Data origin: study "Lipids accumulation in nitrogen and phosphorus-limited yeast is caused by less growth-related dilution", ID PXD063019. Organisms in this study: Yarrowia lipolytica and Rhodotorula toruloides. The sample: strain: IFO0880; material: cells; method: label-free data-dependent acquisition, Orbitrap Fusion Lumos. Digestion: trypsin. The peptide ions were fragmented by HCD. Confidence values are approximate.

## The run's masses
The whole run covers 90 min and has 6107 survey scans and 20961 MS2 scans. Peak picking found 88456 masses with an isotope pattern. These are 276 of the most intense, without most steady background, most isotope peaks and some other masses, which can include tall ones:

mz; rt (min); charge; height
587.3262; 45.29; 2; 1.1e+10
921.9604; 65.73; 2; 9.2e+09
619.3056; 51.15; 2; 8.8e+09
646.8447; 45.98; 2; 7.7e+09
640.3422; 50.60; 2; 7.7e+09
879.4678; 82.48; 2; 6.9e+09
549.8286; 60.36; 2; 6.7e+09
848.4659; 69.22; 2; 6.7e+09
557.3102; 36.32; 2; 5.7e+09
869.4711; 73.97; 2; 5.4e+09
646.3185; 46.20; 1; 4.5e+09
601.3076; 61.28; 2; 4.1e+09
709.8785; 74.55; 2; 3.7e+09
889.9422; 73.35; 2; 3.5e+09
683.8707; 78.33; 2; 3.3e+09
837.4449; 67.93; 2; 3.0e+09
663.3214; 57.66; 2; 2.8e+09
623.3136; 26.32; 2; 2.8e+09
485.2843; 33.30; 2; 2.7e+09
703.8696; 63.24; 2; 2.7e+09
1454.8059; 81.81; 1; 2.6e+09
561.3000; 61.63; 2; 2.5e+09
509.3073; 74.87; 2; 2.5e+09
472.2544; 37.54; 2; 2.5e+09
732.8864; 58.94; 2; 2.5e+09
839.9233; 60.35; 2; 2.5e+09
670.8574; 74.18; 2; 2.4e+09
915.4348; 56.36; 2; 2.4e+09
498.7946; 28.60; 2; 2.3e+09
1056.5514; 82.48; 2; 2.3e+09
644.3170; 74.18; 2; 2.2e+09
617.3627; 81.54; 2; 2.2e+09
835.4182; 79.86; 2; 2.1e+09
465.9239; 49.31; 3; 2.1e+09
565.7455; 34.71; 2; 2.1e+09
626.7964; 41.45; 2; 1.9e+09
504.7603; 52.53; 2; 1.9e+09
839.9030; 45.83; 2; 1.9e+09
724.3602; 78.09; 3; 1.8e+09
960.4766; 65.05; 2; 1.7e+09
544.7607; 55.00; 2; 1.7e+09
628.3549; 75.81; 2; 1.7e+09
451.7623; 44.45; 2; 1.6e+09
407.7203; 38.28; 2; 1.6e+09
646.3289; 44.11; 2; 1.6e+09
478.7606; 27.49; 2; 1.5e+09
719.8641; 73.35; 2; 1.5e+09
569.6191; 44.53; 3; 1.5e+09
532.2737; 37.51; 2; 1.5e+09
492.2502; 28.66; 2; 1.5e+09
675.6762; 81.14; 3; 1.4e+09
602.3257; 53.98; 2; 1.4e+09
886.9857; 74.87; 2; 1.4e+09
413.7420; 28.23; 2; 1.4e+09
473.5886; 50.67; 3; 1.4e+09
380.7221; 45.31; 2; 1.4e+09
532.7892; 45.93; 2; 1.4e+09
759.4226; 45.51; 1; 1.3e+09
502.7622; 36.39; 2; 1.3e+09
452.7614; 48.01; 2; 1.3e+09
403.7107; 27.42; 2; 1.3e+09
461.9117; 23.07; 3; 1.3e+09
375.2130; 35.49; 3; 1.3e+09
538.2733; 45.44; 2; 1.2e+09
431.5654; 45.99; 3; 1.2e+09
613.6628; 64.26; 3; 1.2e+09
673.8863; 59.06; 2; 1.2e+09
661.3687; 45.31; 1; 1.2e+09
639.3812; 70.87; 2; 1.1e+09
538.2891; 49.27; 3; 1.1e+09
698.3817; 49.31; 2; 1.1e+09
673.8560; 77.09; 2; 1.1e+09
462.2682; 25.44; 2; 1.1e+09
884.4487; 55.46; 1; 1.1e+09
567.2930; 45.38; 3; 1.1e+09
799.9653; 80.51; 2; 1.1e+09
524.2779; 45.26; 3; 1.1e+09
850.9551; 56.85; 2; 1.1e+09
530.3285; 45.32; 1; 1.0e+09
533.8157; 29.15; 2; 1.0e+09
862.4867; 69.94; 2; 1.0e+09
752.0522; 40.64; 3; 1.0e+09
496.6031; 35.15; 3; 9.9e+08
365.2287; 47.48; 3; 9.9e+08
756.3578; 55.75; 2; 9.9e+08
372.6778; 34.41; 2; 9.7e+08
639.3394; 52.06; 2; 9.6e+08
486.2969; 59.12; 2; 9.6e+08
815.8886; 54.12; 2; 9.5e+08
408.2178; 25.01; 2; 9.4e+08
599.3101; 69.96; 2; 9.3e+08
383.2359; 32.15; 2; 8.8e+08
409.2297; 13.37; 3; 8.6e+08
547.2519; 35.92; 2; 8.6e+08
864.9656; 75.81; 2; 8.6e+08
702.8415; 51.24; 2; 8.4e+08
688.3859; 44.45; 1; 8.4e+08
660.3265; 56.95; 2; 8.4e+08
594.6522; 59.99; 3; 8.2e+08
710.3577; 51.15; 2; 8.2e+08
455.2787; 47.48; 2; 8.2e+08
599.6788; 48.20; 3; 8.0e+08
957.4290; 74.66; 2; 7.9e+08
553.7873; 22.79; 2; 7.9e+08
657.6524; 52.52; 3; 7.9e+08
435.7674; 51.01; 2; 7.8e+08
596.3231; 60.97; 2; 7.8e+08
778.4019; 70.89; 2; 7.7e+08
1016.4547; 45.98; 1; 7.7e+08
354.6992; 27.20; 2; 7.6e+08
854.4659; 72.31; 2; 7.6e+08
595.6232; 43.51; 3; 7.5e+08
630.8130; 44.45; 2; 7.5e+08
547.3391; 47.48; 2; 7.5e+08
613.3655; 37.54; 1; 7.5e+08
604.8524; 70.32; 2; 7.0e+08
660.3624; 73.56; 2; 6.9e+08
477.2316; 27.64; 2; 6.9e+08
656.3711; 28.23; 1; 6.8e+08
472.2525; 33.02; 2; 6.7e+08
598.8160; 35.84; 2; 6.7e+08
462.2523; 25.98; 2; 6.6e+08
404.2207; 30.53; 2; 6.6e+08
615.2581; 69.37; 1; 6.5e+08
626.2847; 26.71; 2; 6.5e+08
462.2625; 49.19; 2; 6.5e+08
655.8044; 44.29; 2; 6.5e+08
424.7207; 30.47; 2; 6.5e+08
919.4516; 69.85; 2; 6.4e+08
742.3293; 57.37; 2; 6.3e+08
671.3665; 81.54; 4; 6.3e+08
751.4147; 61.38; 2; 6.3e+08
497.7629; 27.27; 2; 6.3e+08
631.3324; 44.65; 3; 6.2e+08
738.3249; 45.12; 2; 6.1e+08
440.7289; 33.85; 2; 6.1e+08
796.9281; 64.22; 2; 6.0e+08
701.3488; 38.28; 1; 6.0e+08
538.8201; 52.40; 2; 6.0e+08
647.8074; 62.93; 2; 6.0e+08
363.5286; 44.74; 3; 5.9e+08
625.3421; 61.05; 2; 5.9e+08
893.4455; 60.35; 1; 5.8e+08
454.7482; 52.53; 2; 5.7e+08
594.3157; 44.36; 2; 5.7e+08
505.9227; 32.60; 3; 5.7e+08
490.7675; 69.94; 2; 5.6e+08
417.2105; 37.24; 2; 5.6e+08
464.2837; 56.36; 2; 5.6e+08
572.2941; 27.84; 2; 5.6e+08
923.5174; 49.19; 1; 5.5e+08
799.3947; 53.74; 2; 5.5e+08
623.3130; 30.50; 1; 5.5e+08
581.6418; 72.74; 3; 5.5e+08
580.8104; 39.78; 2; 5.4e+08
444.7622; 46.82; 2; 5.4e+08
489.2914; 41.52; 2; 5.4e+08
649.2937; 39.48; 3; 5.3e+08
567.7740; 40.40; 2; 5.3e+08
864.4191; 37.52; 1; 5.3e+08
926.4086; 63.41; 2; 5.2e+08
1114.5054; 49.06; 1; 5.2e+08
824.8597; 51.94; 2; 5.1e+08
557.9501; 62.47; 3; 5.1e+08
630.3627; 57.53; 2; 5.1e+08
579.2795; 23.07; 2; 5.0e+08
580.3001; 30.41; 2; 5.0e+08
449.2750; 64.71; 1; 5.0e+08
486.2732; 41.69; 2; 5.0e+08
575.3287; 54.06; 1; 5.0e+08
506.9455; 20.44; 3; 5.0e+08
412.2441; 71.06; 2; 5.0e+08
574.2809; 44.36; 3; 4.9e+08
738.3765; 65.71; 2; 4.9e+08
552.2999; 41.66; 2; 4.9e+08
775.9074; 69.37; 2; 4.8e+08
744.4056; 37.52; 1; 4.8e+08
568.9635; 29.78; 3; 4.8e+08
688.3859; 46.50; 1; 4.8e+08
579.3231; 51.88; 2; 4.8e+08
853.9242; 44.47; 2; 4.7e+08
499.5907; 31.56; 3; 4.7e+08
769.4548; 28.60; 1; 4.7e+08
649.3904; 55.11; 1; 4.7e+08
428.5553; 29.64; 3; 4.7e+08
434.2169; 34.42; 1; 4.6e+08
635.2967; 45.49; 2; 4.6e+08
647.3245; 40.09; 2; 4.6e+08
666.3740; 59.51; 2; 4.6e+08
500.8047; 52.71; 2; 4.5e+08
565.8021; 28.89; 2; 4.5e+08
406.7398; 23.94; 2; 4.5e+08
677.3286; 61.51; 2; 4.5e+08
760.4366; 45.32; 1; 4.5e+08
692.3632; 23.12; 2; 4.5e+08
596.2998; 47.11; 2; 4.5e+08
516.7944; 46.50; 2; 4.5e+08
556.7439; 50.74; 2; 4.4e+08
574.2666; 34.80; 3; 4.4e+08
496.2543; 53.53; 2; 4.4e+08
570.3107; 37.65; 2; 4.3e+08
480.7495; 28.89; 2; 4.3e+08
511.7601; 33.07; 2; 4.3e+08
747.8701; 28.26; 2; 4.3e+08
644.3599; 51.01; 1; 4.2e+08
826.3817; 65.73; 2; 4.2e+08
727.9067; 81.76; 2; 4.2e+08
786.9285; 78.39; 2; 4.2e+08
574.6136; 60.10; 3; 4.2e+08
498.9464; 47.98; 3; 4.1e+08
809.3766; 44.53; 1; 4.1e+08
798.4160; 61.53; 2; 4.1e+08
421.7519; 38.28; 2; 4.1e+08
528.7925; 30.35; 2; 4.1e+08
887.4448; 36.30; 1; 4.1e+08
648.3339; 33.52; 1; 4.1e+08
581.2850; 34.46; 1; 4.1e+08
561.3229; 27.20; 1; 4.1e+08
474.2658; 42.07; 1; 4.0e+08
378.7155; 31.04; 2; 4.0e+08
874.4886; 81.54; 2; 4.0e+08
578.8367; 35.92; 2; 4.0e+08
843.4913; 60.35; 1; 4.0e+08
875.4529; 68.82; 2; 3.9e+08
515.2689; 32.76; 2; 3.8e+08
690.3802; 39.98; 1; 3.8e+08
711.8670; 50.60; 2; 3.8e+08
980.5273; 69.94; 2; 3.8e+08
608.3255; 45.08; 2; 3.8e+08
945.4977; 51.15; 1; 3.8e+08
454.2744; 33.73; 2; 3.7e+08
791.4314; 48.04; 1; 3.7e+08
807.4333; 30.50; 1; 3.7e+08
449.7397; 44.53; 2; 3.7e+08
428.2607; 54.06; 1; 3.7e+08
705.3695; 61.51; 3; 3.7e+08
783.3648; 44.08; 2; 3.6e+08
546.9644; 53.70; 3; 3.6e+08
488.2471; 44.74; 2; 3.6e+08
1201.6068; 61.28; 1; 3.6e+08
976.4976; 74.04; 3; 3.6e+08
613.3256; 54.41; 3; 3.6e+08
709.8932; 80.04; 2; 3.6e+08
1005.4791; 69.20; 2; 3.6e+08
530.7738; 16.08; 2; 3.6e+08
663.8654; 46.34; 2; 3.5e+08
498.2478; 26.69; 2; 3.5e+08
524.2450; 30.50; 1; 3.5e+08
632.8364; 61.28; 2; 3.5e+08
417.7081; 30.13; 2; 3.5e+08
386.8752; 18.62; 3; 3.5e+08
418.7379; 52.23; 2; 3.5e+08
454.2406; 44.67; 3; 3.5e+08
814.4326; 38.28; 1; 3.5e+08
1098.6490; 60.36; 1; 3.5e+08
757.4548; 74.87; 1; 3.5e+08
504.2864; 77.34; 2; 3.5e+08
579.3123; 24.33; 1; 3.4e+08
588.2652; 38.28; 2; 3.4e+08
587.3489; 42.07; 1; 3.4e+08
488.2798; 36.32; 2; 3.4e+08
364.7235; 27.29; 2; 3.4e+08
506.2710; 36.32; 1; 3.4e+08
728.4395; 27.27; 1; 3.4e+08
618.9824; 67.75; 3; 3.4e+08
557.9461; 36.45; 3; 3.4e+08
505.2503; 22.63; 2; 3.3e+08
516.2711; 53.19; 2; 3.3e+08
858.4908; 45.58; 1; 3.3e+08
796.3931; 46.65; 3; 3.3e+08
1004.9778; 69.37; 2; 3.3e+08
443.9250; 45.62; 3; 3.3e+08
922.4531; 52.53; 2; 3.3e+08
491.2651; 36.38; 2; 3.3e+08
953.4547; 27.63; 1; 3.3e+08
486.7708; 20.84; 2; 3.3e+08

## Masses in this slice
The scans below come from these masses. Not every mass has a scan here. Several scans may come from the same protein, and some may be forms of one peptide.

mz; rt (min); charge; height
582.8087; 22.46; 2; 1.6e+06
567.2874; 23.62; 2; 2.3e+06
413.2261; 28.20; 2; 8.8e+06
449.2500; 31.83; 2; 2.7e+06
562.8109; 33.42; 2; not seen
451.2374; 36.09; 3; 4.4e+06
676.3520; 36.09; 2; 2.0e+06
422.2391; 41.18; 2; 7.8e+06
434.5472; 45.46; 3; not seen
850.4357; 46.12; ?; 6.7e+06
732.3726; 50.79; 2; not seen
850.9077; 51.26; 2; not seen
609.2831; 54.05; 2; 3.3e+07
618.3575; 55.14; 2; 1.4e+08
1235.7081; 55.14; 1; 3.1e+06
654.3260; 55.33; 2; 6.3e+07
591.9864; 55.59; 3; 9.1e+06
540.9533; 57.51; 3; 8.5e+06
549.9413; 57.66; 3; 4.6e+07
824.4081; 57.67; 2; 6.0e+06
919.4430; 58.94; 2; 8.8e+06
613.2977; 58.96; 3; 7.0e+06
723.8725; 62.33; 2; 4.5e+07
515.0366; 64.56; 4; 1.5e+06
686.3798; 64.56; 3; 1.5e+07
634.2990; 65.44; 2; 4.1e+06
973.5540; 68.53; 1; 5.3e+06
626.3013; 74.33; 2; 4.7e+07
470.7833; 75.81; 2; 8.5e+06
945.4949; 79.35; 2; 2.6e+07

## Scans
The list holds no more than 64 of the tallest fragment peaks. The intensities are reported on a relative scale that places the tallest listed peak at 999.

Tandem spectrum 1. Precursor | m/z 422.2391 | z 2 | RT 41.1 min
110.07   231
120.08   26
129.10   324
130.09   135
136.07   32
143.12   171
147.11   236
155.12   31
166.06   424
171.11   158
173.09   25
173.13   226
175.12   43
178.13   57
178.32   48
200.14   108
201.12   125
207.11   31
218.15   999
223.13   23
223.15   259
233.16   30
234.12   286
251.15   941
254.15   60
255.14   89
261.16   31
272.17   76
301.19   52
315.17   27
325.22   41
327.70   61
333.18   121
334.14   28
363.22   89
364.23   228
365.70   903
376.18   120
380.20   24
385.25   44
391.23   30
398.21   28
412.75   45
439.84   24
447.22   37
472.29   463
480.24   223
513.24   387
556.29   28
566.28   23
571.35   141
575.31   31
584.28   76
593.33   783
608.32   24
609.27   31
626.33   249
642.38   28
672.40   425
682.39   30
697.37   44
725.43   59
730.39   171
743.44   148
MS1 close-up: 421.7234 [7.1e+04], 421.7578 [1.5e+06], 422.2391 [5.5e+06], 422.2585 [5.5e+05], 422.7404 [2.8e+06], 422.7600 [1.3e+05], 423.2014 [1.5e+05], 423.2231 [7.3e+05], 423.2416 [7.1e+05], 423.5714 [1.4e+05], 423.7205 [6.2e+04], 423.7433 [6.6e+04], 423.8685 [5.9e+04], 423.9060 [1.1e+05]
Labelled peaks: 147.11 y1 | 218.15 y2 | 333.18 y3 | 480.24 y4 | 593.33 y5 | 730.39 y6 | 365.70 y6++ | 251.15 b2 | 364.23 b3 | 626.33 b5 | 697.37 b6 | 129.10 y1-H2O | 130.09 y1-NH3 | 200.14 y2-H2O | 201.12 y2-NH3 | 315.17 y3-H2O | 575.31 y5-H2O | 608.32 b5-H2O | 223.15 a2 | 233.16 int. LF-CO | 261.16 int. LF | 334.14 int. FDA | 376.18 int. LFD | 447.22 int. LFDA | 513.24 int. HLFD | 110.07 immonium H | 120.08 immonium F
Peptide call: IHLFDAK
Posterior probability: 99%

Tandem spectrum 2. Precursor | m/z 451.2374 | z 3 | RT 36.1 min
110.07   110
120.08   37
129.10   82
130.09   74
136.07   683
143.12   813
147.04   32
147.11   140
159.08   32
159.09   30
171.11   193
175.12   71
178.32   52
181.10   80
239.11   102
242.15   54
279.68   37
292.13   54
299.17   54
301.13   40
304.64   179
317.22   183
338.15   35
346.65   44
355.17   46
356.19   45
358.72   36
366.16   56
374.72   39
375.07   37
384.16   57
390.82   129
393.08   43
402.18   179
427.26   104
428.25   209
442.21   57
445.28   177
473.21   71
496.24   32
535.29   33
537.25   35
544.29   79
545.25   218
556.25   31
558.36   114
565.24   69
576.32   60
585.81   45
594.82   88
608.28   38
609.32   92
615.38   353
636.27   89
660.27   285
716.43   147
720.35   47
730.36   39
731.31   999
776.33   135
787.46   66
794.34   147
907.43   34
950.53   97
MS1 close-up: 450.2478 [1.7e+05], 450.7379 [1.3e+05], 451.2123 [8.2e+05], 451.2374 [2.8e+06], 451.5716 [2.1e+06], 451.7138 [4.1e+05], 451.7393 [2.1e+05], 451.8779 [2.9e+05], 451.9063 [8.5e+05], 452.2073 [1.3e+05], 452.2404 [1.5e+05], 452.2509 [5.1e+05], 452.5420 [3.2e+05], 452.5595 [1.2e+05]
Labelled peaks: 147.11 y1 | 317.22 y3 | 445.28 y4 | 558.36 y5 | 279.68 y5++ | 615.38 y6 | 716.43 y7 | 358.72 y7++ | 787.46 y8 | 950.53 y9 | 544.29 y10++ | 594.82 y11++ | 402.18 b3 | 565.24 b4 | 636.27 b5 | 794.34 b7 | 907.43 b8 | 129.10 y1-H2O | 130.09 y1-NH3 | 427.26 y4-H2O | 428.25 y4-NH3 | 535.29 y10-H2O++ | 585.81 y11-H2O++ | 384.16 b3-H2O | 776.33 b7-H2O | 537.25 a4 | 143.12 int. GL-CO | 159.08 int. TG | 171.11 int. GL | 239.11 int. TH | 242.15 int. LQ | 299.17 int. GLQ | 301.13 int. HY | 356.19 int. GLQG | 473.21 int. THYA | 110.07 immonium H | 136.07 immonium Y
Peptide call: YTHYATGLQGIK
Posterior probability: 99%

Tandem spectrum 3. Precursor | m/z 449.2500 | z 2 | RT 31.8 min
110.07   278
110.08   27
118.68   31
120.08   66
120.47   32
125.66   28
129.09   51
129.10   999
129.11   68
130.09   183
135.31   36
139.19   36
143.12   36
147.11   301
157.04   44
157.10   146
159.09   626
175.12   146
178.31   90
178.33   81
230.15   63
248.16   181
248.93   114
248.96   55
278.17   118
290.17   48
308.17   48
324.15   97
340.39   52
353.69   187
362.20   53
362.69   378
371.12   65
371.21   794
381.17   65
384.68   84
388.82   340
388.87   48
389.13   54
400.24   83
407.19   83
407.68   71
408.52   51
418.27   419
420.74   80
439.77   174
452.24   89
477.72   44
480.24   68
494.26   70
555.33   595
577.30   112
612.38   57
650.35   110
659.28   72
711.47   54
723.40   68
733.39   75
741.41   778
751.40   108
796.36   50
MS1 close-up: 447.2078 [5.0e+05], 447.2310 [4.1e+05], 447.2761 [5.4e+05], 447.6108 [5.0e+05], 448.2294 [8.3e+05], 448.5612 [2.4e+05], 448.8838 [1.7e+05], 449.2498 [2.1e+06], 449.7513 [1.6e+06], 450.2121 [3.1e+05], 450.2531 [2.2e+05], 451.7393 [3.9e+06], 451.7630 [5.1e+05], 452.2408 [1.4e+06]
Labelled peaks: 147.11 y1 | 248.16 y2 | 418.27 y4 | 555.33 y5 | 278.17 y5++ | 741.41 y6 | 371.21 y6++ | 420.74 y7++ | 157.10 b2 | 480.24 b4 | 650.35 b6 | 751.40 b7 | 130.09 y1-NH3 | 230.15 y2-H2O | 723.40 y6-H2O | 362.20 y6-H2O++ | 362.69 y6-NH3++ | 733.39 b7-H2O | 129.10 a2 | 452.24 a4 | 308.17 int. HGL | 324.15 int. WH | 381.17 int. WHG | 494.26 int. WHGL | 110.07 immonium H | 159.09 immonium W
Peptide call: GVWHGLTK
Posterior probability: 99%

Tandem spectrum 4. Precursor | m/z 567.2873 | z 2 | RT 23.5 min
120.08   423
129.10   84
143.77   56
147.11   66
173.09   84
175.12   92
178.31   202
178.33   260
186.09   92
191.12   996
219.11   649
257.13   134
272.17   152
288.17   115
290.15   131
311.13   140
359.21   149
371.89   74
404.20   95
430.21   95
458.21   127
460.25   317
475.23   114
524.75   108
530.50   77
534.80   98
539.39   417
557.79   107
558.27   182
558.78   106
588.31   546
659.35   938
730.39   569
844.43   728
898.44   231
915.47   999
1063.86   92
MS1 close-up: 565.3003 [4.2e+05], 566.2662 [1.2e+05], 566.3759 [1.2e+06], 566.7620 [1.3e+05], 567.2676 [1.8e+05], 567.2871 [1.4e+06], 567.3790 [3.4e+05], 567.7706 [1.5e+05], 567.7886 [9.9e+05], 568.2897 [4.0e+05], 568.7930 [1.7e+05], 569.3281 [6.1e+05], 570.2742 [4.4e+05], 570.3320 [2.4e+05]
Labelled peaks: 175.12 y1 | 272.17 y2 | 359.21 y3 | 460.25 y4 | 588.31 y5 | 659.35 y6 | 730.39 y7 | 844.43 y8 | 915.47 y9 | 219.11 b2 | 290.15 b3 | 404.20 b4 | 475.23 b5 | 898.44 y9-NH3 | 191.12 a2 | 558.78 prec-NH3++ | 186.09 int. AN | 257.13 int. ANA | 120.08 immonium F
Peptide call: AFANAAQTSPR
Posterior probability: 99%

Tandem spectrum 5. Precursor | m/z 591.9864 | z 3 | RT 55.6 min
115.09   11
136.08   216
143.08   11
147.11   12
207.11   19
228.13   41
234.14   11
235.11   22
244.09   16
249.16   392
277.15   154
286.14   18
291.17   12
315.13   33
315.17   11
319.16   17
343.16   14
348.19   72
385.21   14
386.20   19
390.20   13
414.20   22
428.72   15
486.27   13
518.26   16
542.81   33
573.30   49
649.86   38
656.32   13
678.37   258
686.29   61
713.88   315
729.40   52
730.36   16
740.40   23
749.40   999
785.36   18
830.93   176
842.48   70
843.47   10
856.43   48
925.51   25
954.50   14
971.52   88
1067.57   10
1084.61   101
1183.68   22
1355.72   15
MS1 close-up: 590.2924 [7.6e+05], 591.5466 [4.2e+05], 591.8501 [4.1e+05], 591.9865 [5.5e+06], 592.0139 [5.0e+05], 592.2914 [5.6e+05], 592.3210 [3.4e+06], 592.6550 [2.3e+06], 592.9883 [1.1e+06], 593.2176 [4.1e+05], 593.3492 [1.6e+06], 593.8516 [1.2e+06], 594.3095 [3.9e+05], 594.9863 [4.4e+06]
Labelled peaks: 147.11 y1 | 234.14 y2 | 573.30 y5 | 729.40 y6 | 842.48 y7 | 971.52 y8 | 486.27 y8++ | 1084.61 y9 | 542.81 y9++ | 1183.68 y10 | 1355.72 y12 | 678.37 y12++ | 749.40 y14++ | 830.93 y15++ | 277.15 b2 | 348.19 b3 | 649.86 b12++ | 713.88 b13++ | 954.50 y8-NH3 | 1067.57 y9-NH3 | 740.40 y14-H2O++ | 249.16 a2 | 115.09 int. AA-CO | 143.08 int. AA | 207.11 int. YA-CO | 235.11 int. YA | 244.09 int. AGD | 315.13 int. AAGD | 343.16 int. AGDV | 385.21 int. GDVL | 136.08 immonium Y
Peptide call: LYAAGDVLEIRPQNSK
Posterior probability: 99%

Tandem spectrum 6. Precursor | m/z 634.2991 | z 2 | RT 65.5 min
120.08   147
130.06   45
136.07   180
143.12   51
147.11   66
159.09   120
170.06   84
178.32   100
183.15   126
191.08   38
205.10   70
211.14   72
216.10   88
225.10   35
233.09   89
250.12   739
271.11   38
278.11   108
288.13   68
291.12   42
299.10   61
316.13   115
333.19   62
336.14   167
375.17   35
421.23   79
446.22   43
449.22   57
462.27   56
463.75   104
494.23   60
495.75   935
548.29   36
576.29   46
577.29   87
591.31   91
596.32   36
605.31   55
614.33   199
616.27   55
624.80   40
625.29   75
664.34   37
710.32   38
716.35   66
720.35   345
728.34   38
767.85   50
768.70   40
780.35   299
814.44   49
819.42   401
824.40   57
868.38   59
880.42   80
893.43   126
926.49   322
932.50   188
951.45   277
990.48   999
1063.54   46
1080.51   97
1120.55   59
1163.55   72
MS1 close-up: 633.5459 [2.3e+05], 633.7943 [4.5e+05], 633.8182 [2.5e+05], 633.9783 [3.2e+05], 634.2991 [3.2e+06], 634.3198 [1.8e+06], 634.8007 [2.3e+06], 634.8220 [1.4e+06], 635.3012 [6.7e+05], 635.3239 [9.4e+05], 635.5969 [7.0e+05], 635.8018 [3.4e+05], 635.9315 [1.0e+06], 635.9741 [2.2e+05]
Labelled peaks: 147.11 y1 | 333.19 y2 | 576.29 y4 | 780.35 y6 | 893.43 y7 | 990.48 y8 | 495.75 y8++ | 278.11 b2 | 375.17 b3 | 716.35 y6-CH4SO | 926.49 y8-CH4SO | 463.75 y8-CH4SO++ | 250.12 a2 | 625.29 prec-H2O++ | 183.15 int. PI-CO | 211.14 int. PI | 136.07 immonium Y | 159.09 immonium W
Peptide call: NYPIGM[Oxidation]WGWK
Posterior probability: 98%

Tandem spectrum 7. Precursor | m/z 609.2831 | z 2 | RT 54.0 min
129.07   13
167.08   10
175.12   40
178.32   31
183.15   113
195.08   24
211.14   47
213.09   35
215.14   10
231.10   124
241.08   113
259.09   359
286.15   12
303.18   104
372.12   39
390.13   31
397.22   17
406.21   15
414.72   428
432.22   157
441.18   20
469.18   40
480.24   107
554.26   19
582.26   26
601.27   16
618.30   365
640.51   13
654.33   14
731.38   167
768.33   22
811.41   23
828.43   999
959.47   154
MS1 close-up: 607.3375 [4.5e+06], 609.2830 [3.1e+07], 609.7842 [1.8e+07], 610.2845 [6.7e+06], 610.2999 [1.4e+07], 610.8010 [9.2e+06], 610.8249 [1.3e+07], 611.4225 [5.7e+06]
Labelled peaks: 175.12 y1 | 303.18 y2 | 432.22 y3 | 618.30 y4 | 731.38 y5 | 828.43 y6 | 414.72 y6++ | 959.47 y7 | 480.24 y7++ | 259.09 b2 | 390.13 b3 | 286.15 y2-NH3 | 601.27 y4-NH3 | 811.41 y6-NH3 | 406.21 y6-NH3++ | 241.08 b2-H2O | 372.12 b3-H2O | 469.18 b4-H2O | 582.26 b5-H2O | 231.10 a2 | 183.15 int. PL-CO | 211.14 int. PL | 397.22 int. PLW
Peptide call: EEMPLWEQR
Posterior probability: 99%

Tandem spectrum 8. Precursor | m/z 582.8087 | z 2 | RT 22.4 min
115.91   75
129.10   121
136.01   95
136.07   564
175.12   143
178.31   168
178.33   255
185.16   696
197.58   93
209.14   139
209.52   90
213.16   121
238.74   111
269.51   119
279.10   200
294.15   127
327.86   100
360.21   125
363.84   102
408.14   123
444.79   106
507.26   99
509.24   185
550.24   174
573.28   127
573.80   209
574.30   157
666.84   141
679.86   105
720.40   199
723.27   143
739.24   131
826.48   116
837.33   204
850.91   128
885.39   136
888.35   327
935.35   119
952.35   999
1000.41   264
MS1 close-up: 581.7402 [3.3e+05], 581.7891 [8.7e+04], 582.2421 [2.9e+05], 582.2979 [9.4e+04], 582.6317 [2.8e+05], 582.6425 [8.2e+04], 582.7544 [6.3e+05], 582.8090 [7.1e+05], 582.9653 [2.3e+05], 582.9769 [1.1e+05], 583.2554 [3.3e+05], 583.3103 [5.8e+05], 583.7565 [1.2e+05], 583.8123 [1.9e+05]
Labelled peaks: no assignments
Peptide call: no confident match

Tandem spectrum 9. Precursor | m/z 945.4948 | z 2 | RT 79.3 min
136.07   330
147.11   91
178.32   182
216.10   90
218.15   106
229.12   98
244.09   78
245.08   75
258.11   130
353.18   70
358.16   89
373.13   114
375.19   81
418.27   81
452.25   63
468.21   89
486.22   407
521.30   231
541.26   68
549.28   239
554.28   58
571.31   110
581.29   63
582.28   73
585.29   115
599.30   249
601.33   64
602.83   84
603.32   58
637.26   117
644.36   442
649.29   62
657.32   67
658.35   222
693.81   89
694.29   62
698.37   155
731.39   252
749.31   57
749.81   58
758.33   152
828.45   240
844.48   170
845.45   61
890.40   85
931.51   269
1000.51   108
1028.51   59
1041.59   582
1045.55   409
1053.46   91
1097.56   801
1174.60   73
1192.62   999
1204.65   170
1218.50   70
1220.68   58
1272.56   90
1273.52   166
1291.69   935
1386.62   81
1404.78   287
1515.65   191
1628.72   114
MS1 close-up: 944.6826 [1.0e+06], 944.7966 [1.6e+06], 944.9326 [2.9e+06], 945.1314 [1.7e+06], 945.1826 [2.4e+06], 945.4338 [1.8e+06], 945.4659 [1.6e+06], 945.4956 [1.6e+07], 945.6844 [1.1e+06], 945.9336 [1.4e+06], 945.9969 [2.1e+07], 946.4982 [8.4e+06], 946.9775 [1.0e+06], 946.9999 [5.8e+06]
Labelled peaks: 147.11 y1 | 218.15 y2 | 418.27 y4 | 644.36 y6 | 731.39 y7 | 844.48 y8 | 931.51 y9 | 1045.55 y10 | 1192.62 y11 | 1291.69 y12 | 1404.78 y13 | 229.12 b2 | 358.16 b3 | 486.22 b4 | 599.30 b5 | 698.37 b6 | 845.45 b7 | 1174.60 y11-H2O | 468.21 b4-H2O | 581.29 b5-H2O | 582.28 b5-NH3 | 571.31 a5 | 245.08 int. DE | 258.11 int. EQ | 373.13 int. DEQ
Peptide call: LDEQIVFNSLSPESIAK
Posterior probability: 99%

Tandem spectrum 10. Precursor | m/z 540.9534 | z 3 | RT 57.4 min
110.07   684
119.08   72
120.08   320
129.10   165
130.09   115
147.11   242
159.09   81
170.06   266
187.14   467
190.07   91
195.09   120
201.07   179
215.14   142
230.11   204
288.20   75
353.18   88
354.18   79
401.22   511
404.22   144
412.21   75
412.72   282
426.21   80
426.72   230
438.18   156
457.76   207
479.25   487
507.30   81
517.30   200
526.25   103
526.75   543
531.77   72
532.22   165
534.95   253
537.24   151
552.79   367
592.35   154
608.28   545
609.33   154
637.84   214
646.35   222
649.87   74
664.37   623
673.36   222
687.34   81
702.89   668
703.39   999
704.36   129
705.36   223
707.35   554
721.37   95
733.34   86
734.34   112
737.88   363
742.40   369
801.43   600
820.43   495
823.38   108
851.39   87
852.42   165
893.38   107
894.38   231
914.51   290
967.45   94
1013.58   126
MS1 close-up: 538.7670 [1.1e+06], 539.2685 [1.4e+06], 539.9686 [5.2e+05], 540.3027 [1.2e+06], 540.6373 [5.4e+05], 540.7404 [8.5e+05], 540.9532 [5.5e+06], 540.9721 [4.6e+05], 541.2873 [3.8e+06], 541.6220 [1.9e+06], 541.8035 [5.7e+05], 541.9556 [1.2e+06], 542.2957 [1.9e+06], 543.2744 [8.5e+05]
Labelled peaks: 147.11 y1 | 404.22 y4 | 517.30 y5 | 664.37 y6 | 801.43 y7 | 401.22 y7++ | 914.51 y8 | 457.76 y8++ | 1013.58 y9 | 507.30 y9++ | 592.35 y11++ | 649.87 y12++ | 742.40 y14++ | 195.09 b2 | 438.18 b4 | 537.24 b5 | 608.28 b6 | 707.35 b7 | 354.18 b7++ | 820.43 b8 | 479.25 b9++ | 552.79 b10++ | 609.33 b11++ | 637.84 b12++ | 673.36 b13++ | 737.88 b14++ | 129.10 y1-H2O | 130.09 y1-NH3 | 534.95 prec-H2O+++ | 110.07 immonium H | 120.08 immonium F
Peptide call: HGQDVAVLHFIGAEK
Posterior probability: 99%

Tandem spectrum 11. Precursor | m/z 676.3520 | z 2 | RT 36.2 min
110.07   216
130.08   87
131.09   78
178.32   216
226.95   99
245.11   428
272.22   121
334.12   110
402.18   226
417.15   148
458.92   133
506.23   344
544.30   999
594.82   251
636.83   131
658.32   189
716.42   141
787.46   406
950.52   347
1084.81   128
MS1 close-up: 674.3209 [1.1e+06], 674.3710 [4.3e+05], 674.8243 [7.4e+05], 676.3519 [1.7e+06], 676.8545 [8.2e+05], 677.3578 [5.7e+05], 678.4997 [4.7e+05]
Same neutral mass as scan 2, at another charge and at about the same time. Recurring here: that scan's b3, y7, y8, y9, y10++ and y11++.
Labelled peaks: 716.42 y7 | 787.46 y8 | 950.52 y9 | 544.30 y10++ | 594.82 y11++ | 402.18 b3 | 130.08 y1-NH3 | 110.07 immonium H
Peptide call: YTHYATGLQGIK
Posterior probability: 90%

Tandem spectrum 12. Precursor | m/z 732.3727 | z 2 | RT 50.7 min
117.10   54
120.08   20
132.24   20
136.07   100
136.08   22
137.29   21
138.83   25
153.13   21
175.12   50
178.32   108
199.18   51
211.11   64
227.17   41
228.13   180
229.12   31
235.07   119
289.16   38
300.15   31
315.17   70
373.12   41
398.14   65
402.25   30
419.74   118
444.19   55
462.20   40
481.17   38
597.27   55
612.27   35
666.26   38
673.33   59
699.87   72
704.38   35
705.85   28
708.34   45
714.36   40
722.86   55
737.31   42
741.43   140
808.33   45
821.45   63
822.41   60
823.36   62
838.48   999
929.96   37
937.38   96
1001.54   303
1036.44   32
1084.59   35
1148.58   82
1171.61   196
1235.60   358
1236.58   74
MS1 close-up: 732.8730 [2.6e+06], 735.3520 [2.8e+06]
Labelled peaks: 175.12 y1 | 289.16 y2 | 402.25 y3 | 741.43 y6 | 838.48 y7 | 419.74 y7++ | 1001.54 y8 | 1148.58 y9 | 1235.60 y10 | 228.13 b2 | 315.17 b3 | 462.20 b4 | 821.45 y7-NH3 | 1171.61 y10-CH4SO | 673.33 y11-H2O++ | 211.11 b2-NH3 | 444.19 b4-H2O | 699.87 prec-CH4SO++ | 722.86 prec-H2O++ | 199.18 int. LL-CO | 227.17 int. LL | 235.07 int. SM[Oxidation] | 398.14 int. SM[Oxidation]Y | 136.07 immonium Y
Peptide call: VQSM[Oxidation]YPPELLNR selected as M+1
Posterior probability: 99%

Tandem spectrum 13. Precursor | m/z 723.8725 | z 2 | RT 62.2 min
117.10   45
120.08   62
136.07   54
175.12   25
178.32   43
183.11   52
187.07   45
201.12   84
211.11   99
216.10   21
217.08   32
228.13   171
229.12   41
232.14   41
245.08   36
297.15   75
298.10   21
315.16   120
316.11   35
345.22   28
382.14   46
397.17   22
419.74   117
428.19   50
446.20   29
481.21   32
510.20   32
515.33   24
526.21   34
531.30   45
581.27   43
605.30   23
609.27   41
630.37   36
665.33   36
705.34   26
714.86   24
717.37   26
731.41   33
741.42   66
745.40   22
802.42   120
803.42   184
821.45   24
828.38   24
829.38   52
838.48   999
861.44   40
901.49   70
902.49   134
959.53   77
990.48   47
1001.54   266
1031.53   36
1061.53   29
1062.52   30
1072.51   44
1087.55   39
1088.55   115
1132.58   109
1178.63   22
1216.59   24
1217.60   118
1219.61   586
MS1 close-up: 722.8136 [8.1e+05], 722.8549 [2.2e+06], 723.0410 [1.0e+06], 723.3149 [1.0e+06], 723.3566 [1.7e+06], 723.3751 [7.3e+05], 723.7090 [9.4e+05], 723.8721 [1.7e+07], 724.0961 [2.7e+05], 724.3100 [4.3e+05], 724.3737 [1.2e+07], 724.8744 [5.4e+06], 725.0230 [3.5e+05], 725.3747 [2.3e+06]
Labelled peaks: 175.12 y1 | 515.33 y4 | 741.42 y6 | 838.48 y7 | 419.74 y7++ | 1001.54 y8 | 1132.58 y9 | 1219.61 y10 | 228.13 b2 | 315.16 b3 | 446.20 b4 | 609.27 b5 | 821.45 y7-NH3 | 665.33 y11-H2O++ | 211.11 b2-NH3 | 297.15 b3-H2O | 428.19 b4-H2O | 581.27 a5 | 714.86 prec-H2O++ | 216.10 int. QS | 382.14 int. SMY | 510.20 int. QSMY | 136.07 immonium Y
Peptide call: VQSMYPPELLNR
Posterior probability: 99%
Probably co-isolated: RTVFIGGLDFAESEENVRK (3+), giving 731.41 b7 | 861.44 y7 | 959.53 b9 | 990.48 y8

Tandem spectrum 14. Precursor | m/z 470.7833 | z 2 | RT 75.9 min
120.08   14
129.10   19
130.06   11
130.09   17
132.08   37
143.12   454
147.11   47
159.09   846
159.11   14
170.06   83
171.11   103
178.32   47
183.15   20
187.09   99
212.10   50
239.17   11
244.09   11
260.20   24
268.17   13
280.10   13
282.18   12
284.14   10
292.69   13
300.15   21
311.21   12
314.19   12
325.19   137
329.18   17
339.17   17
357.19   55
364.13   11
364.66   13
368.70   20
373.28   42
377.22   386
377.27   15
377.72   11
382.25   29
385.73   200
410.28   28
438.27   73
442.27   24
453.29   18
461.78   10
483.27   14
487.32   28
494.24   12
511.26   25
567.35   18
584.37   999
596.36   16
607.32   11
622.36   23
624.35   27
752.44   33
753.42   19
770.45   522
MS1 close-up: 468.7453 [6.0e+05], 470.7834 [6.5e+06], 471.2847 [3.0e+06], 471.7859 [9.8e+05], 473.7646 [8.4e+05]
Labelled peaks: 147.11 y1 | 260.20 y2 | 373.28 y3 | 487.32 y4 | 584.37 y5 | 292.69 y5++ | 770.45 y6 | 385.73 y6++ | 442.27 y7++ | 171.11 b2 | 357.19 b3 | 129.10 y1-H2O | 130.09 y1-NH3 | 567.35 y5-NH3 | 753.42 y6-NH3 | 377.22 y6-NH3++ | 339.17 b3-H2O | 143.12 a2 | 461.78 prec-H2O++ | 212.10 int. PN | 284.14 int. WP | 325.19 int. PNL | 438.27 int. PNLL | 511.26 int. LWPN | 159.09 immonium W
Peptide call: GLWPNLLK
Posterior probability: 99%

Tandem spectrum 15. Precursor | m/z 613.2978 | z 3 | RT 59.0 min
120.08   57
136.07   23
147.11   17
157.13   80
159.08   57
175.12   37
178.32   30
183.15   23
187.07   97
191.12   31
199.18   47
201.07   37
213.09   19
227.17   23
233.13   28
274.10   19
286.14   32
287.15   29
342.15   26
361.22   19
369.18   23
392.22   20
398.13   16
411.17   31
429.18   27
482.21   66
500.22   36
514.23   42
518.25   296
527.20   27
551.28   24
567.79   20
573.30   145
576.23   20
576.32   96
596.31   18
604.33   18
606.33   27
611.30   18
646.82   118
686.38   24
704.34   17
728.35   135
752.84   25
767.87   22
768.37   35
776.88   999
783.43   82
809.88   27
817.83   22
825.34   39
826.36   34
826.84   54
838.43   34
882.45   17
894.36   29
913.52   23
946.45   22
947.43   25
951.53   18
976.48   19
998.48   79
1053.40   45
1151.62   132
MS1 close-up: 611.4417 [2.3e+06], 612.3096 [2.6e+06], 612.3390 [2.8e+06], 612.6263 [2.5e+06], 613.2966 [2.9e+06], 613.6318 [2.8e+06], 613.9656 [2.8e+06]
Labelled peaks: 175.12 y1 | 606.33 y5 | 567.79 y9++ | 611.30 y10++ | 646.82 y11++ | 728.35 y12++ | 776.88 y13++ | 518.25 y13+++ | 551.28 y14+++ | 187.07 b2 | 286.14 b3 | 704.34 b7 | 767.87 y13-H2O++ | 768.37 y13-NH3++ | 159.08 a2 | 136.07 immonium Y
Peptide call: DAVPYASNIWDSTSRR
Posterior probability: 99%

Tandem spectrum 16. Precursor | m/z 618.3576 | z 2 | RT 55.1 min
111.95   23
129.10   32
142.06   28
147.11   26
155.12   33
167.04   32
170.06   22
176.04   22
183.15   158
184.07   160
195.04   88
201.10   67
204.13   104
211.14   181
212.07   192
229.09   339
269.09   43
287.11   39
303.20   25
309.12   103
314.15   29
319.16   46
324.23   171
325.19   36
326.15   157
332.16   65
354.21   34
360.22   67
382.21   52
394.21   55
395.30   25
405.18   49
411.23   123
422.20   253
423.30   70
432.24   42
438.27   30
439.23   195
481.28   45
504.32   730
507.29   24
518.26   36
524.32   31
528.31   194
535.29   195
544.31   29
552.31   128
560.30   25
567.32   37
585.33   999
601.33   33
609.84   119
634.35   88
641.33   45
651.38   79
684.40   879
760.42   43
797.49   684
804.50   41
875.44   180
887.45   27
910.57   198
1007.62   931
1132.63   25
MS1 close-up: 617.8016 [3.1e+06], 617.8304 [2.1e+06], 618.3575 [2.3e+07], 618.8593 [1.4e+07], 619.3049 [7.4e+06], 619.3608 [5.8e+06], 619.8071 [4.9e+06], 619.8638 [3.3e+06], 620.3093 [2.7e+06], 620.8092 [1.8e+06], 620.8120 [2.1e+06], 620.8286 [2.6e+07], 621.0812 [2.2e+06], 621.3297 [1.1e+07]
Labelled peaks: 147.11 y1 | 204.13 y2 | 303.20 y3 | 360.22 y4 | 528.31 y6 | 585.33 y7 | 684.40 y8 | 797.49 y9 | 910.57 y10 | 1007.62 y11 | 504.32 y11++ | 229.09 b2 | 326.15 b3 | 439.23 b4 | 552.31 b5 | 651.38 b6 | 129.10 y1-H2O | 212.07 b2-NH3 | 309.12 b3-NH3 | 422.20 b4-NH3 | 535.29 b5-NH3 | 634.35 b6-NH3 | 201.10 a2 | 411.23 a4 | 524.32 a5 | 609.84 prec-NH3++ | 183.15 int. PL-CO | 211.14 int. PL | 324.23 int. PLL | 325.19 int. NPL | 382.21 int. PAGVG | 423.30 int. PLLV | 438.27 int. NPLL
Peptide call: NNPLLVGPAGVGK
Posterior probability: 99%

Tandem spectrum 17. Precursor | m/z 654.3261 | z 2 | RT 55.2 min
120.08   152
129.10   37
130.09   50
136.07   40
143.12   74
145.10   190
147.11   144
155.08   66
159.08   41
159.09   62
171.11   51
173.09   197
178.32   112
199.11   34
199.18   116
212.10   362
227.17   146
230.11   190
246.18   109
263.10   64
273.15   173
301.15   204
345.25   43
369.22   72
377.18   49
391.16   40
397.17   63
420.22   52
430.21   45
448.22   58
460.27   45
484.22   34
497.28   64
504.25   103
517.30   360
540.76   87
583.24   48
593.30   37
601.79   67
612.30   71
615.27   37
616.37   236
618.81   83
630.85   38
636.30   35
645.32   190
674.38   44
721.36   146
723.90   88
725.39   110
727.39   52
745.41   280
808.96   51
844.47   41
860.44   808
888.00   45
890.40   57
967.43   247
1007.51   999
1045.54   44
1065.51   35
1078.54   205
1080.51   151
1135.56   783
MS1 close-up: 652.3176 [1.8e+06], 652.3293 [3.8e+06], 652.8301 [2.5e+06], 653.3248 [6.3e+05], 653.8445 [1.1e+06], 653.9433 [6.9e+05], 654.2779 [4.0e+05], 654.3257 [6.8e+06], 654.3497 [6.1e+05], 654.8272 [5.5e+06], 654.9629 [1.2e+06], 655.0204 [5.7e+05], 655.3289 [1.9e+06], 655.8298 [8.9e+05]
Labelled peaks: 147.11 y1 | 246.18 y2 | 345.25 y3 | 460.27 y4 | 517.30 y5 | 616.37 y6 | 745.41 y7 | 860.44 y8 | 1007.51 y9 | 504.25 y9++ | 1078.54 y10 | 1135.56 y11 | 618.81 y12++ | 173.09 b2 | 230.11 b3 | 301.15 b4 | 448.22 b5 | 129.10 y1-H2O | 130.09 y1-NH3 | 727.39 y7-H2O | 155.08 b2-H2O | 212.10 b3-H2O | 430.21 b5-H2O | 145.10 a2 | 273.15 a4 | 420.22 a5 | 645.32 prec-H2O++ | 159.08 int. TG | 263.10 int. FD | 377.18 int. TGAF | 391.16 int. GAFD | 120.08 immonium F
Peptide call: ATGAFDEVGDVVK
Posterior probability: 99%

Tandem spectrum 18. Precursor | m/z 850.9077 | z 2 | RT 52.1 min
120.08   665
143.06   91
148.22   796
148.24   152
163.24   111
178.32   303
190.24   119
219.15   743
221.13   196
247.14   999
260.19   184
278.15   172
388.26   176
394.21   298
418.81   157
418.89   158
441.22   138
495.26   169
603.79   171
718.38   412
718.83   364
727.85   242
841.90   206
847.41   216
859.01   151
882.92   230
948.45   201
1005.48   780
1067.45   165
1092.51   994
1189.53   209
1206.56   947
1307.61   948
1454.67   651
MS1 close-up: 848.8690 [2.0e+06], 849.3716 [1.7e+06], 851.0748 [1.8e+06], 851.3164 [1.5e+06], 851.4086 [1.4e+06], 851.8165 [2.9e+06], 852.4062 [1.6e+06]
Labelled peaks: 260.19 y2 | 388.26 y4 | 718.38 y7 | 847.41 y8 | 948.45 y9 | 1005.48 y10 | 1092.51 y11 | 1206.56 y12 | 603.79 y12++ | 1307.61 y13 | 1454.67 y14 | 727.85 y14++ | 247.14 b2 | 394.21 b3 | 495.26 b4 | 1189.53 y12-NH3 | 718.83 y14-H2O++ | 219.15 a2 | 841.90 prec-H2O++ | 120.08 immonium F
Peptide call: VFFTNSGTESNEGALK
Posterior probability: 99%

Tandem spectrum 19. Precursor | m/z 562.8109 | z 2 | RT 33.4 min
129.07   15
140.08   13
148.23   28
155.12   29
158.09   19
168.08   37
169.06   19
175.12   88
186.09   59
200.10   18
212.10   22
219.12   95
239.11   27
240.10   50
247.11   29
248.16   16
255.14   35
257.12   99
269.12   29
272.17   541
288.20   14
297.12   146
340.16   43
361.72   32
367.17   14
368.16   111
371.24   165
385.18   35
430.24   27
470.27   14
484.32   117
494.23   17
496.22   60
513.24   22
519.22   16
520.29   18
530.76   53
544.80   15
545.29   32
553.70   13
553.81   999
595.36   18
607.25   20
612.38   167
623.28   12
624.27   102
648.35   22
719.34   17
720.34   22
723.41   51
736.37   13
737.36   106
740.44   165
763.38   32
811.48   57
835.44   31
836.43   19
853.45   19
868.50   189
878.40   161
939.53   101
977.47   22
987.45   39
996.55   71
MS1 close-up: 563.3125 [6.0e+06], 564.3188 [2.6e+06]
Labelled peaks: 175.12 y1 | 272.17 y2 | 371.24 y3 | 484.32 y4 | 612.38 y5 | 740.44 y6 | 811.48 y7 | 868.50 y8 | 939.53 y9 | 470.27 y9++ | 996.55 y10 | 186.09 b2 | 257.12 b3 | 385.18 b5 | 513.24 b6 | 853.45 b9 | 255.14 y2-NH3 | 595.36 y5-NH3 | 723.41 y6-NH3 | 168.08 b2-H2O | 169.06 b2-NH3 | 239.11 b3-H2O | 240.10 b3-NH3 | 297.12 b4-NH3 | 367.17 b5-H2O | 368.16 b5-NH3 | 496.22 b6-NH3 | 623.28 b7-H2O | 624.27 b7-NH3 | 736.37 b8-H2O | 737.36 b8-NH3 | 835.44 b9-H2O | 158.09 a2 | 553.81 prec-H2O++ | 129.07 int. GA | 200.10 int. AQ
Peptide call: QGAGAQQLVPR
Posterior probability: 99%

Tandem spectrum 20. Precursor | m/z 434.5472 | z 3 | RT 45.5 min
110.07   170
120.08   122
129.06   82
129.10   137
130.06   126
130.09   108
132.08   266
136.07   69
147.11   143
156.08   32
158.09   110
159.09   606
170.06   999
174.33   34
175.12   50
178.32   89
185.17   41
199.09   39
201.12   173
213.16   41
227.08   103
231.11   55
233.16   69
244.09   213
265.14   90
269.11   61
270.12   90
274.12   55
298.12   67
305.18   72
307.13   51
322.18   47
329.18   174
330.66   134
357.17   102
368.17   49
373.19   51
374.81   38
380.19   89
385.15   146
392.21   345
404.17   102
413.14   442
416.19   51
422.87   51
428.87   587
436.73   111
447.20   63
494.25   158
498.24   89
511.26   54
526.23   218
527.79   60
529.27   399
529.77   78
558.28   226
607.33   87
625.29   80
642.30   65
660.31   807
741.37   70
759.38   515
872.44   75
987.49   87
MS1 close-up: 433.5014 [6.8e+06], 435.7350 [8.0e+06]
Labelled peaks: 147.11 y1 | 305.18 y3 | 392.21 y4 | 529.27 y5 | 265.14 y5++ | 660.31 y6 | 330.66 y6++ | 759.38 y7 | 380.19 y7++ | 436.73 y8++ | 987.49 y9 | 494.25 y9++ | 529.77 y10++ | 558.28 y11++ | 129.10 y1-H2O | 130.09 y1-NH3 | 511.26 y5-H2O | 642.30 y6-H2O | 741.37 y7-H2O | 428.87 prec-NH3+++ | 129.06 int. GA | 185.17 int. IV-CO | 213.16 int. IV | 244.09 int. GAD | 269.11 int. MH | 357.17 int. GADI | 368.17 int. VMH | 110.07 immonium H | 159.09 immonium W
Peptide call: WGADIVMHSGTK
Posterior probability: 99%

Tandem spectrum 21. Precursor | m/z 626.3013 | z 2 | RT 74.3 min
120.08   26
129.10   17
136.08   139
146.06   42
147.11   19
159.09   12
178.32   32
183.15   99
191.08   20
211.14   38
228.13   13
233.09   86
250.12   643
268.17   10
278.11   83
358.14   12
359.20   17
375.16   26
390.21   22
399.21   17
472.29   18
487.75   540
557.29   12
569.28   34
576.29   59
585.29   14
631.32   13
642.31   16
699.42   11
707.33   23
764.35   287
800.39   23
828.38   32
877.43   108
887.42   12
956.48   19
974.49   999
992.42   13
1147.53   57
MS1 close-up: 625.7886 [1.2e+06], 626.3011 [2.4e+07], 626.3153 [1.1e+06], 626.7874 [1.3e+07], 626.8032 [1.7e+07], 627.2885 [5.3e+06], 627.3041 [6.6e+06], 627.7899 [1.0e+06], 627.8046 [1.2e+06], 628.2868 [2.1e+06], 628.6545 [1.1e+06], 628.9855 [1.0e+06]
Relative to scan 6, the neutral mass is about 16.00 Da lighter. The peaks in common include that scan's b2, b3, y1 and y4. Moved by the same mass, divided by the ion's charge: that scan's y6 to 764.35, y7 to 877.43, y8 to 974.49, y8++ to 487.75.
Labelled peaks: 147.11 y1 | 390.21 y3 | 576.29 y4 | 707.33 y5 | 764.35 y6 | 877.43 y7 | 974.49 y8 | 487.75 y8++ | 569.28 y9++ | 278.11 b2 | 375.16 b3 | 129.10 y1-H2O | 358.14 b3-NH3 | 250.12 a2 | 183.15 int. PI-CO | 211.14 int. PI | 268.17 int. PIG | 585.29 int. PIGMW | 642.31 int. PIGMWG | 136.08 immonium Y | 159.09 immonium W
Peptide call: NYPIGMWGWK
Posterior probability: 99%

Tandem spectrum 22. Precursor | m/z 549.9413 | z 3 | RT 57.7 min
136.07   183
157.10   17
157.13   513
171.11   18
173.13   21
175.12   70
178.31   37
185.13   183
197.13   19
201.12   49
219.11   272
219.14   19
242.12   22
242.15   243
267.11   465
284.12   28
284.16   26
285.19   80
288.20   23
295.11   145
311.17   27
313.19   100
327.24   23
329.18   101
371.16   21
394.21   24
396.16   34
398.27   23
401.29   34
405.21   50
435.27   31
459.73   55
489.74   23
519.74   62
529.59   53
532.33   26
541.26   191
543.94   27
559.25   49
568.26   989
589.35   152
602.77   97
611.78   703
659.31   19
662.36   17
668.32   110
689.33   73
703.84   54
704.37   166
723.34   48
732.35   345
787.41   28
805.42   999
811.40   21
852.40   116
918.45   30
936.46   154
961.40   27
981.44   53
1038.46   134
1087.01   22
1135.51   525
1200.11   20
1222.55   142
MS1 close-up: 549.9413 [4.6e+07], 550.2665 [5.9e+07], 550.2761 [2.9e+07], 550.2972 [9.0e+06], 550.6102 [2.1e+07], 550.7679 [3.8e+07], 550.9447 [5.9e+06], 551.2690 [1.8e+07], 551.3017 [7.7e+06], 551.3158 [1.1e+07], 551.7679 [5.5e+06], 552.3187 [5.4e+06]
Labelled peaks: 175.12 y1 | 405.21 y3 | 689.33 y5 | 852.40 y6 | 981.44 y7 | 1038.46 y8 | 519.74 y8++ | 1135.51 y9 | 568.26 y9++ | 1222.55 y10 | 611.78 y10++ | 668.32 y11++ | 703.84 y12++ | 732.35 y13++ | 185.13 b2 | 242.15 b3 | 313.19 b4 | 559.25 y9-H2O++ | 602.77 y10-H2O++ | 659.31 y11-H2O++ | 723.34 y13-H2O++ | 157.13 a2 | 285.19 a4 | 543.94 prec-H2O+++ | 171.11 int. LG | 173.13 int. IS-CO | 201.12 int. IS | 284.12 int. PGE | 329.18 int. GAIS | 371.16 int. SPGE | 136.07 immonium Y
Peptide call: ALGAISPGEYFHTER
Posterior probability: 99%

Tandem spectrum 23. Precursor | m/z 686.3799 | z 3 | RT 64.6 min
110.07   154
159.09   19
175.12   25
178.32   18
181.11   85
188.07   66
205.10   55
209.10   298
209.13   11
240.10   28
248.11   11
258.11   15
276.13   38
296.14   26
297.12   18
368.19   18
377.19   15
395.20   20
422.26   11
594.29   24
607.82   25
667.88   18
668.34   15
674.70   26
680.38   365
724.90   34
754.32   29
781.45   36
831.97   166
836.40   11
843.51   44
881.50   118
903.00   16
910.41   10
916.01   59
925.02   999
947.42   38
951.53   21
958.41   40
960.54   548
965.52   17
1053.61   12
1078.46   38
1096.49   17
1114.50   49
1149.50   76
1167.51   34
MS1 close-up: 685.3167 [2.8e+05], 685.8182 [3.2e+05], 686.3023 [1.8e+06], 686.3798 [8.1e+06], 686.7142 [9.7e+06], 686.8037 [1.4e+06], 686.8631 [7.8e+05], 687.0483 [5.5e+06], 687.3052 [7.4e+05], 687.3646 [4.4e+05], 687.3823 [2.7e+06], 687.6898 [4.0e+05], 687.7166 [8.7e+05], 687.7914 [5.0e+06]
Labelled peaks: 175.12 y1 | 843.51 y7 | 422.26 y7++ | 667.88 y11++ | 724.90 y12++ | 781.45 y13++ | 831.97 y14++ | 881.50 y15++ | 925.02 y16++ | 960.54 y17++ | 209.10 b2 | 296.14 b3 | 395.20 b4 | 607.82 b11++ | 1053.61 y9-NH3 | 916.01 y16-H2O++ | 951.53 y17-H2O++ | 377.19 b4-H2O | 181.11 a2 | 680.38 prec-H2O+++ | 110.07 immonium H
Peptide call: HASVTLNTYARPPFILTR
Posterior probability: 99%

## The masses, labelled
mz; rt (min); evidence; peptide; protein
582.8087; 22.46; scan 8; not assigned; -
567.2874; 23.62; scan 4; AFANAAQTSPR; glycogenin glucosyltransferase (A0A0K3CE13)
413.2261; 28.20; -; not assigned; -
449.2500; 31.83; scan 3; GVWHGLTK; BY PROTMAP: gi|472586953|gb|EMS24452.1| mitochondrial carrier protein [Rhodosporidium toruloides NP11] gi|647394863|emb|CDR36097.1| RHTO0S01e14202g1_1 [Rhodosporidium toruloides] (A0A0K3CKH7)
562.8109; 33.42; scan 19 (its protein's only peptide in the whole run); QGAGAQQLVPR; Spindle assembly checkpoint component MAD1 (A0A0K3CC21) (rests on one peptide)
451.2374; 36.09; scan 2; YTHYATGLQGIK; Very-long-chain (3R)-3-hydroxyacyl-CoA dehydratase (A0A511KMB8)
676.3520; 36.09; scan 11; YTHYATGLQGIK; Very-long-chain (3R)-3-hydroxyacyl-CoA dehydratase (A0A511KMB8)
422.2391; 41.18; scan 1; IHLFDAK; Putative NIT2-nitrilase (A0A2T0AG57)
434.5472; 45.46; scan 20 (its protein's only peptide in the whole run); WGADIVMHSGTK; Cystathionine gamma-synthase (A0A511K846) (rests on one peptide)
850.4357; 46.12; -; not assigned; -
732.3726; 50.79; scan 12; VQSM[Oxidation]YPPELLNR selected as M+1; BY PROTMAP: gi|472585379|gb|EMS22933.1| heat shock protein/chaperonin [Rhodosporidium toruloides NP11] gi|647399511|emb|CDR44349.1| RHTO0S09e02938g1_1 [Rhodosporidium toruloides] (A0A0K3CMG5)
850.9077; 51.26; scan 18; VFFTNSGTESNEGALK; acetylornithine transaminase (A0A2T0A927)
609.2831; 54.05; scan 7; EEMPLWEQR; Putative NIT2-nitrilase (A0A2T0AG57)
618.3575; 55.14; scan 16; NNPLLVGPAGVGK; BY PROTMAP: gi|472585379|gb|EMS22933.1| heat shock protein/chaperonin [Rhodosporidium toruloides NP11] gi|647399511|emb|CDR44349.1| RHTO0S09e02938g1_1 [Rhodosporidium toruloides] (A0A0K3CMG5)
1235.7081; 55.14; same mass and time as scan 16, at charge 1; NNPLLVGPAGVGK; BY PROTMAP: gi|472585379|gb|EMS22933.1| heat shock protein/chaperonin [Rhodosporidium toruloides NP11] gi|647399511|emb|CDR44349.1| RHTO0S09e02938g1_1 [Rhodosporidium toruloides] (A0A0K3CMG5)
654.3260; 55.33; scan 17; ATGAFDEVGDVVK; Very-long-chain (3R)-3-hydroxyacyl-CoA dehydratase (A0A511KMB8)
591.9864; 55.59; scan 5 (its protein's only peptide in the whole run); LYAAGDVLEIRPQNSK; FGENESH: predicted gene_13.232 protein (A0A0K3CTJ5) (rests on one peptide)
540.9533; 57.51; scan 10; HGQDVAVLHFIGAEK; glycogenin glucosyltransferase (A0A0K3CE13)
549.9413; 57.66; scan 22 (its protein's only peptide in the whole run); ALGAISPGEYFHTER; FGENESH: predicted gene_5.233 protein (A0A0K3CE26) (rests on one peptide)
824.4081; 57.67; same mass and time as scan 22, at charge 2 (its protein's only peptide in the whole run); ALGAISPGEYFHTER; FGENESH: predicted gene_5.233 protein (A0A0K3CE26) (rests on one peptide)
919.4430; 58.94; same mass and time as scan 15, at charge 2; DAVPYASNIWDSTSRR; glycogenin glucosyltransferase (A0A0K3CE13)
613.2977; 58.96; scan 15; DAVPYASNIWDSTSRR; glycogenin glucosyltransferase (A0A0K3CE13)
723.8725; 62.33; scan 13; VQSMYPPELLNR; BY PROTMAP: gi|472585379|gb|EMS22933.1| heat shock protein/chaperonin [Rhodosporidium toruloides NP11] gi|647399511|emb|CDR44349.1| RHTO0S09e02938g1_1 [Rhodosporidium toruloides] (A0A0K3CMG5)
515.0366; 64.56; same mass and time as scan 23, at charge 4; HASVTLNTYARPPFILTR; acetylornithine transaminase (A0A2T0A927)
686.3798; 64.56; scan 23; HASVTLNTYARPPFILTR; acetylornithine transaminase (A0A2T0A927)
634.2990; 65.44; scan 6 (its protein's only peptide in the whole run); NYPIGM[Oxidation]WGWK; Aldehyde dehydrogenase, mitochondrial (A0A511KBM3) (rests on one peptide)
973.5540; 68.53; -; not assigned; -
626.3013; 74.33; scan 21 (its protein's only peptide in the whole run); NYPIGMWGWK; Aldehyde dehydrogenase, mitochondrial (A0A511KBM3) (rests on one peptide)
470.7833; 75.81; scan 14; GLWPNLLK; BY PROTMAP: gi|472586953|gb|EMS24452.1| mitochondrial carrier protein [Rhodosporidium toruloides NP11] gi|647394863|emb|CDR36097.1| RHTO0S01e14202g1_1 [Rhodosporidium toruloides] (A0A0K3CKH7)
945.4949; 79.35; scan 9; LDEQIVFNSLSPESIAK; BY PROTMAP: gi|472585379|gb|EMS22933.1| heat shock protein/chaperonin [Rhodosporidium toruloides NP11] gi|647399511|emb|CDR44349.1| RHTO0S09e02938g1_1 [Rhodosporidium toruloides] (A0A0K3CMG5)

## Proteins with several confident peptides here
- Scans 1 and 7: 2 peptides of Putative NIT2-nitrilase (AAT19DRAFT_12410, A0A2T0AG57). These scans cover residues 114-120 and 270-278 of its 289 residues.
- Scans 2, 11 and 17: 2 peptides of Very-long-chain (3R)-3-hydroxyacyl-CoA dehydratase (Rt10032_c15g5518, A0A511KMB8). These scans cover residues 78-90 and 157-168 of its 293 residues.
- Scans 3 and 14: 2 peptides of BY PROTMAP: gi|472586953|gb|EMS24452.1| mitochondrial carrier protein [Rhodosporidium toruloides NP11] gi|647394863|emb|CDR36097.1| RHTO0S01e14202g1_1 [Rhodosporidium toruloides] (FGENESH: predicted gene_9.147, A0A0K3CKH7). These scans cover residues 102-109 and 328-335 of its 371 residues.
- Scans 4, 10 and 15: 3 peptides of glycogenin glucosyltransferase (FGENESH: predicted gene_5.218, A0A0K3CE13). These scans cover residues 213-227, 372-387 and 730-740 of its 859 residues.
- Scans 9, 12, 13 and 16: 3 peptides of BY PROTMAP: gi|472585379|gb|EMS22933.1| heat shock protein/chaperonin [Rhodosporidium toruloides NP11] gi|647399511|emb|CDR44349.1| RHTO0S09e02938g1_1 [Rhodosporidium toruloides] (FGENESH: predicted gene_11.224, A0A0K3CMG5). These scans cover residues 131-143 and 675-703 of its 826 residues.
- Scans 18 and 23: 2 peptides of acetylornithine transaminase (AAT19DRAFT_14878, A0A2T0A927). These scans cover residues 65-82 and 175-190 of its 500 residues.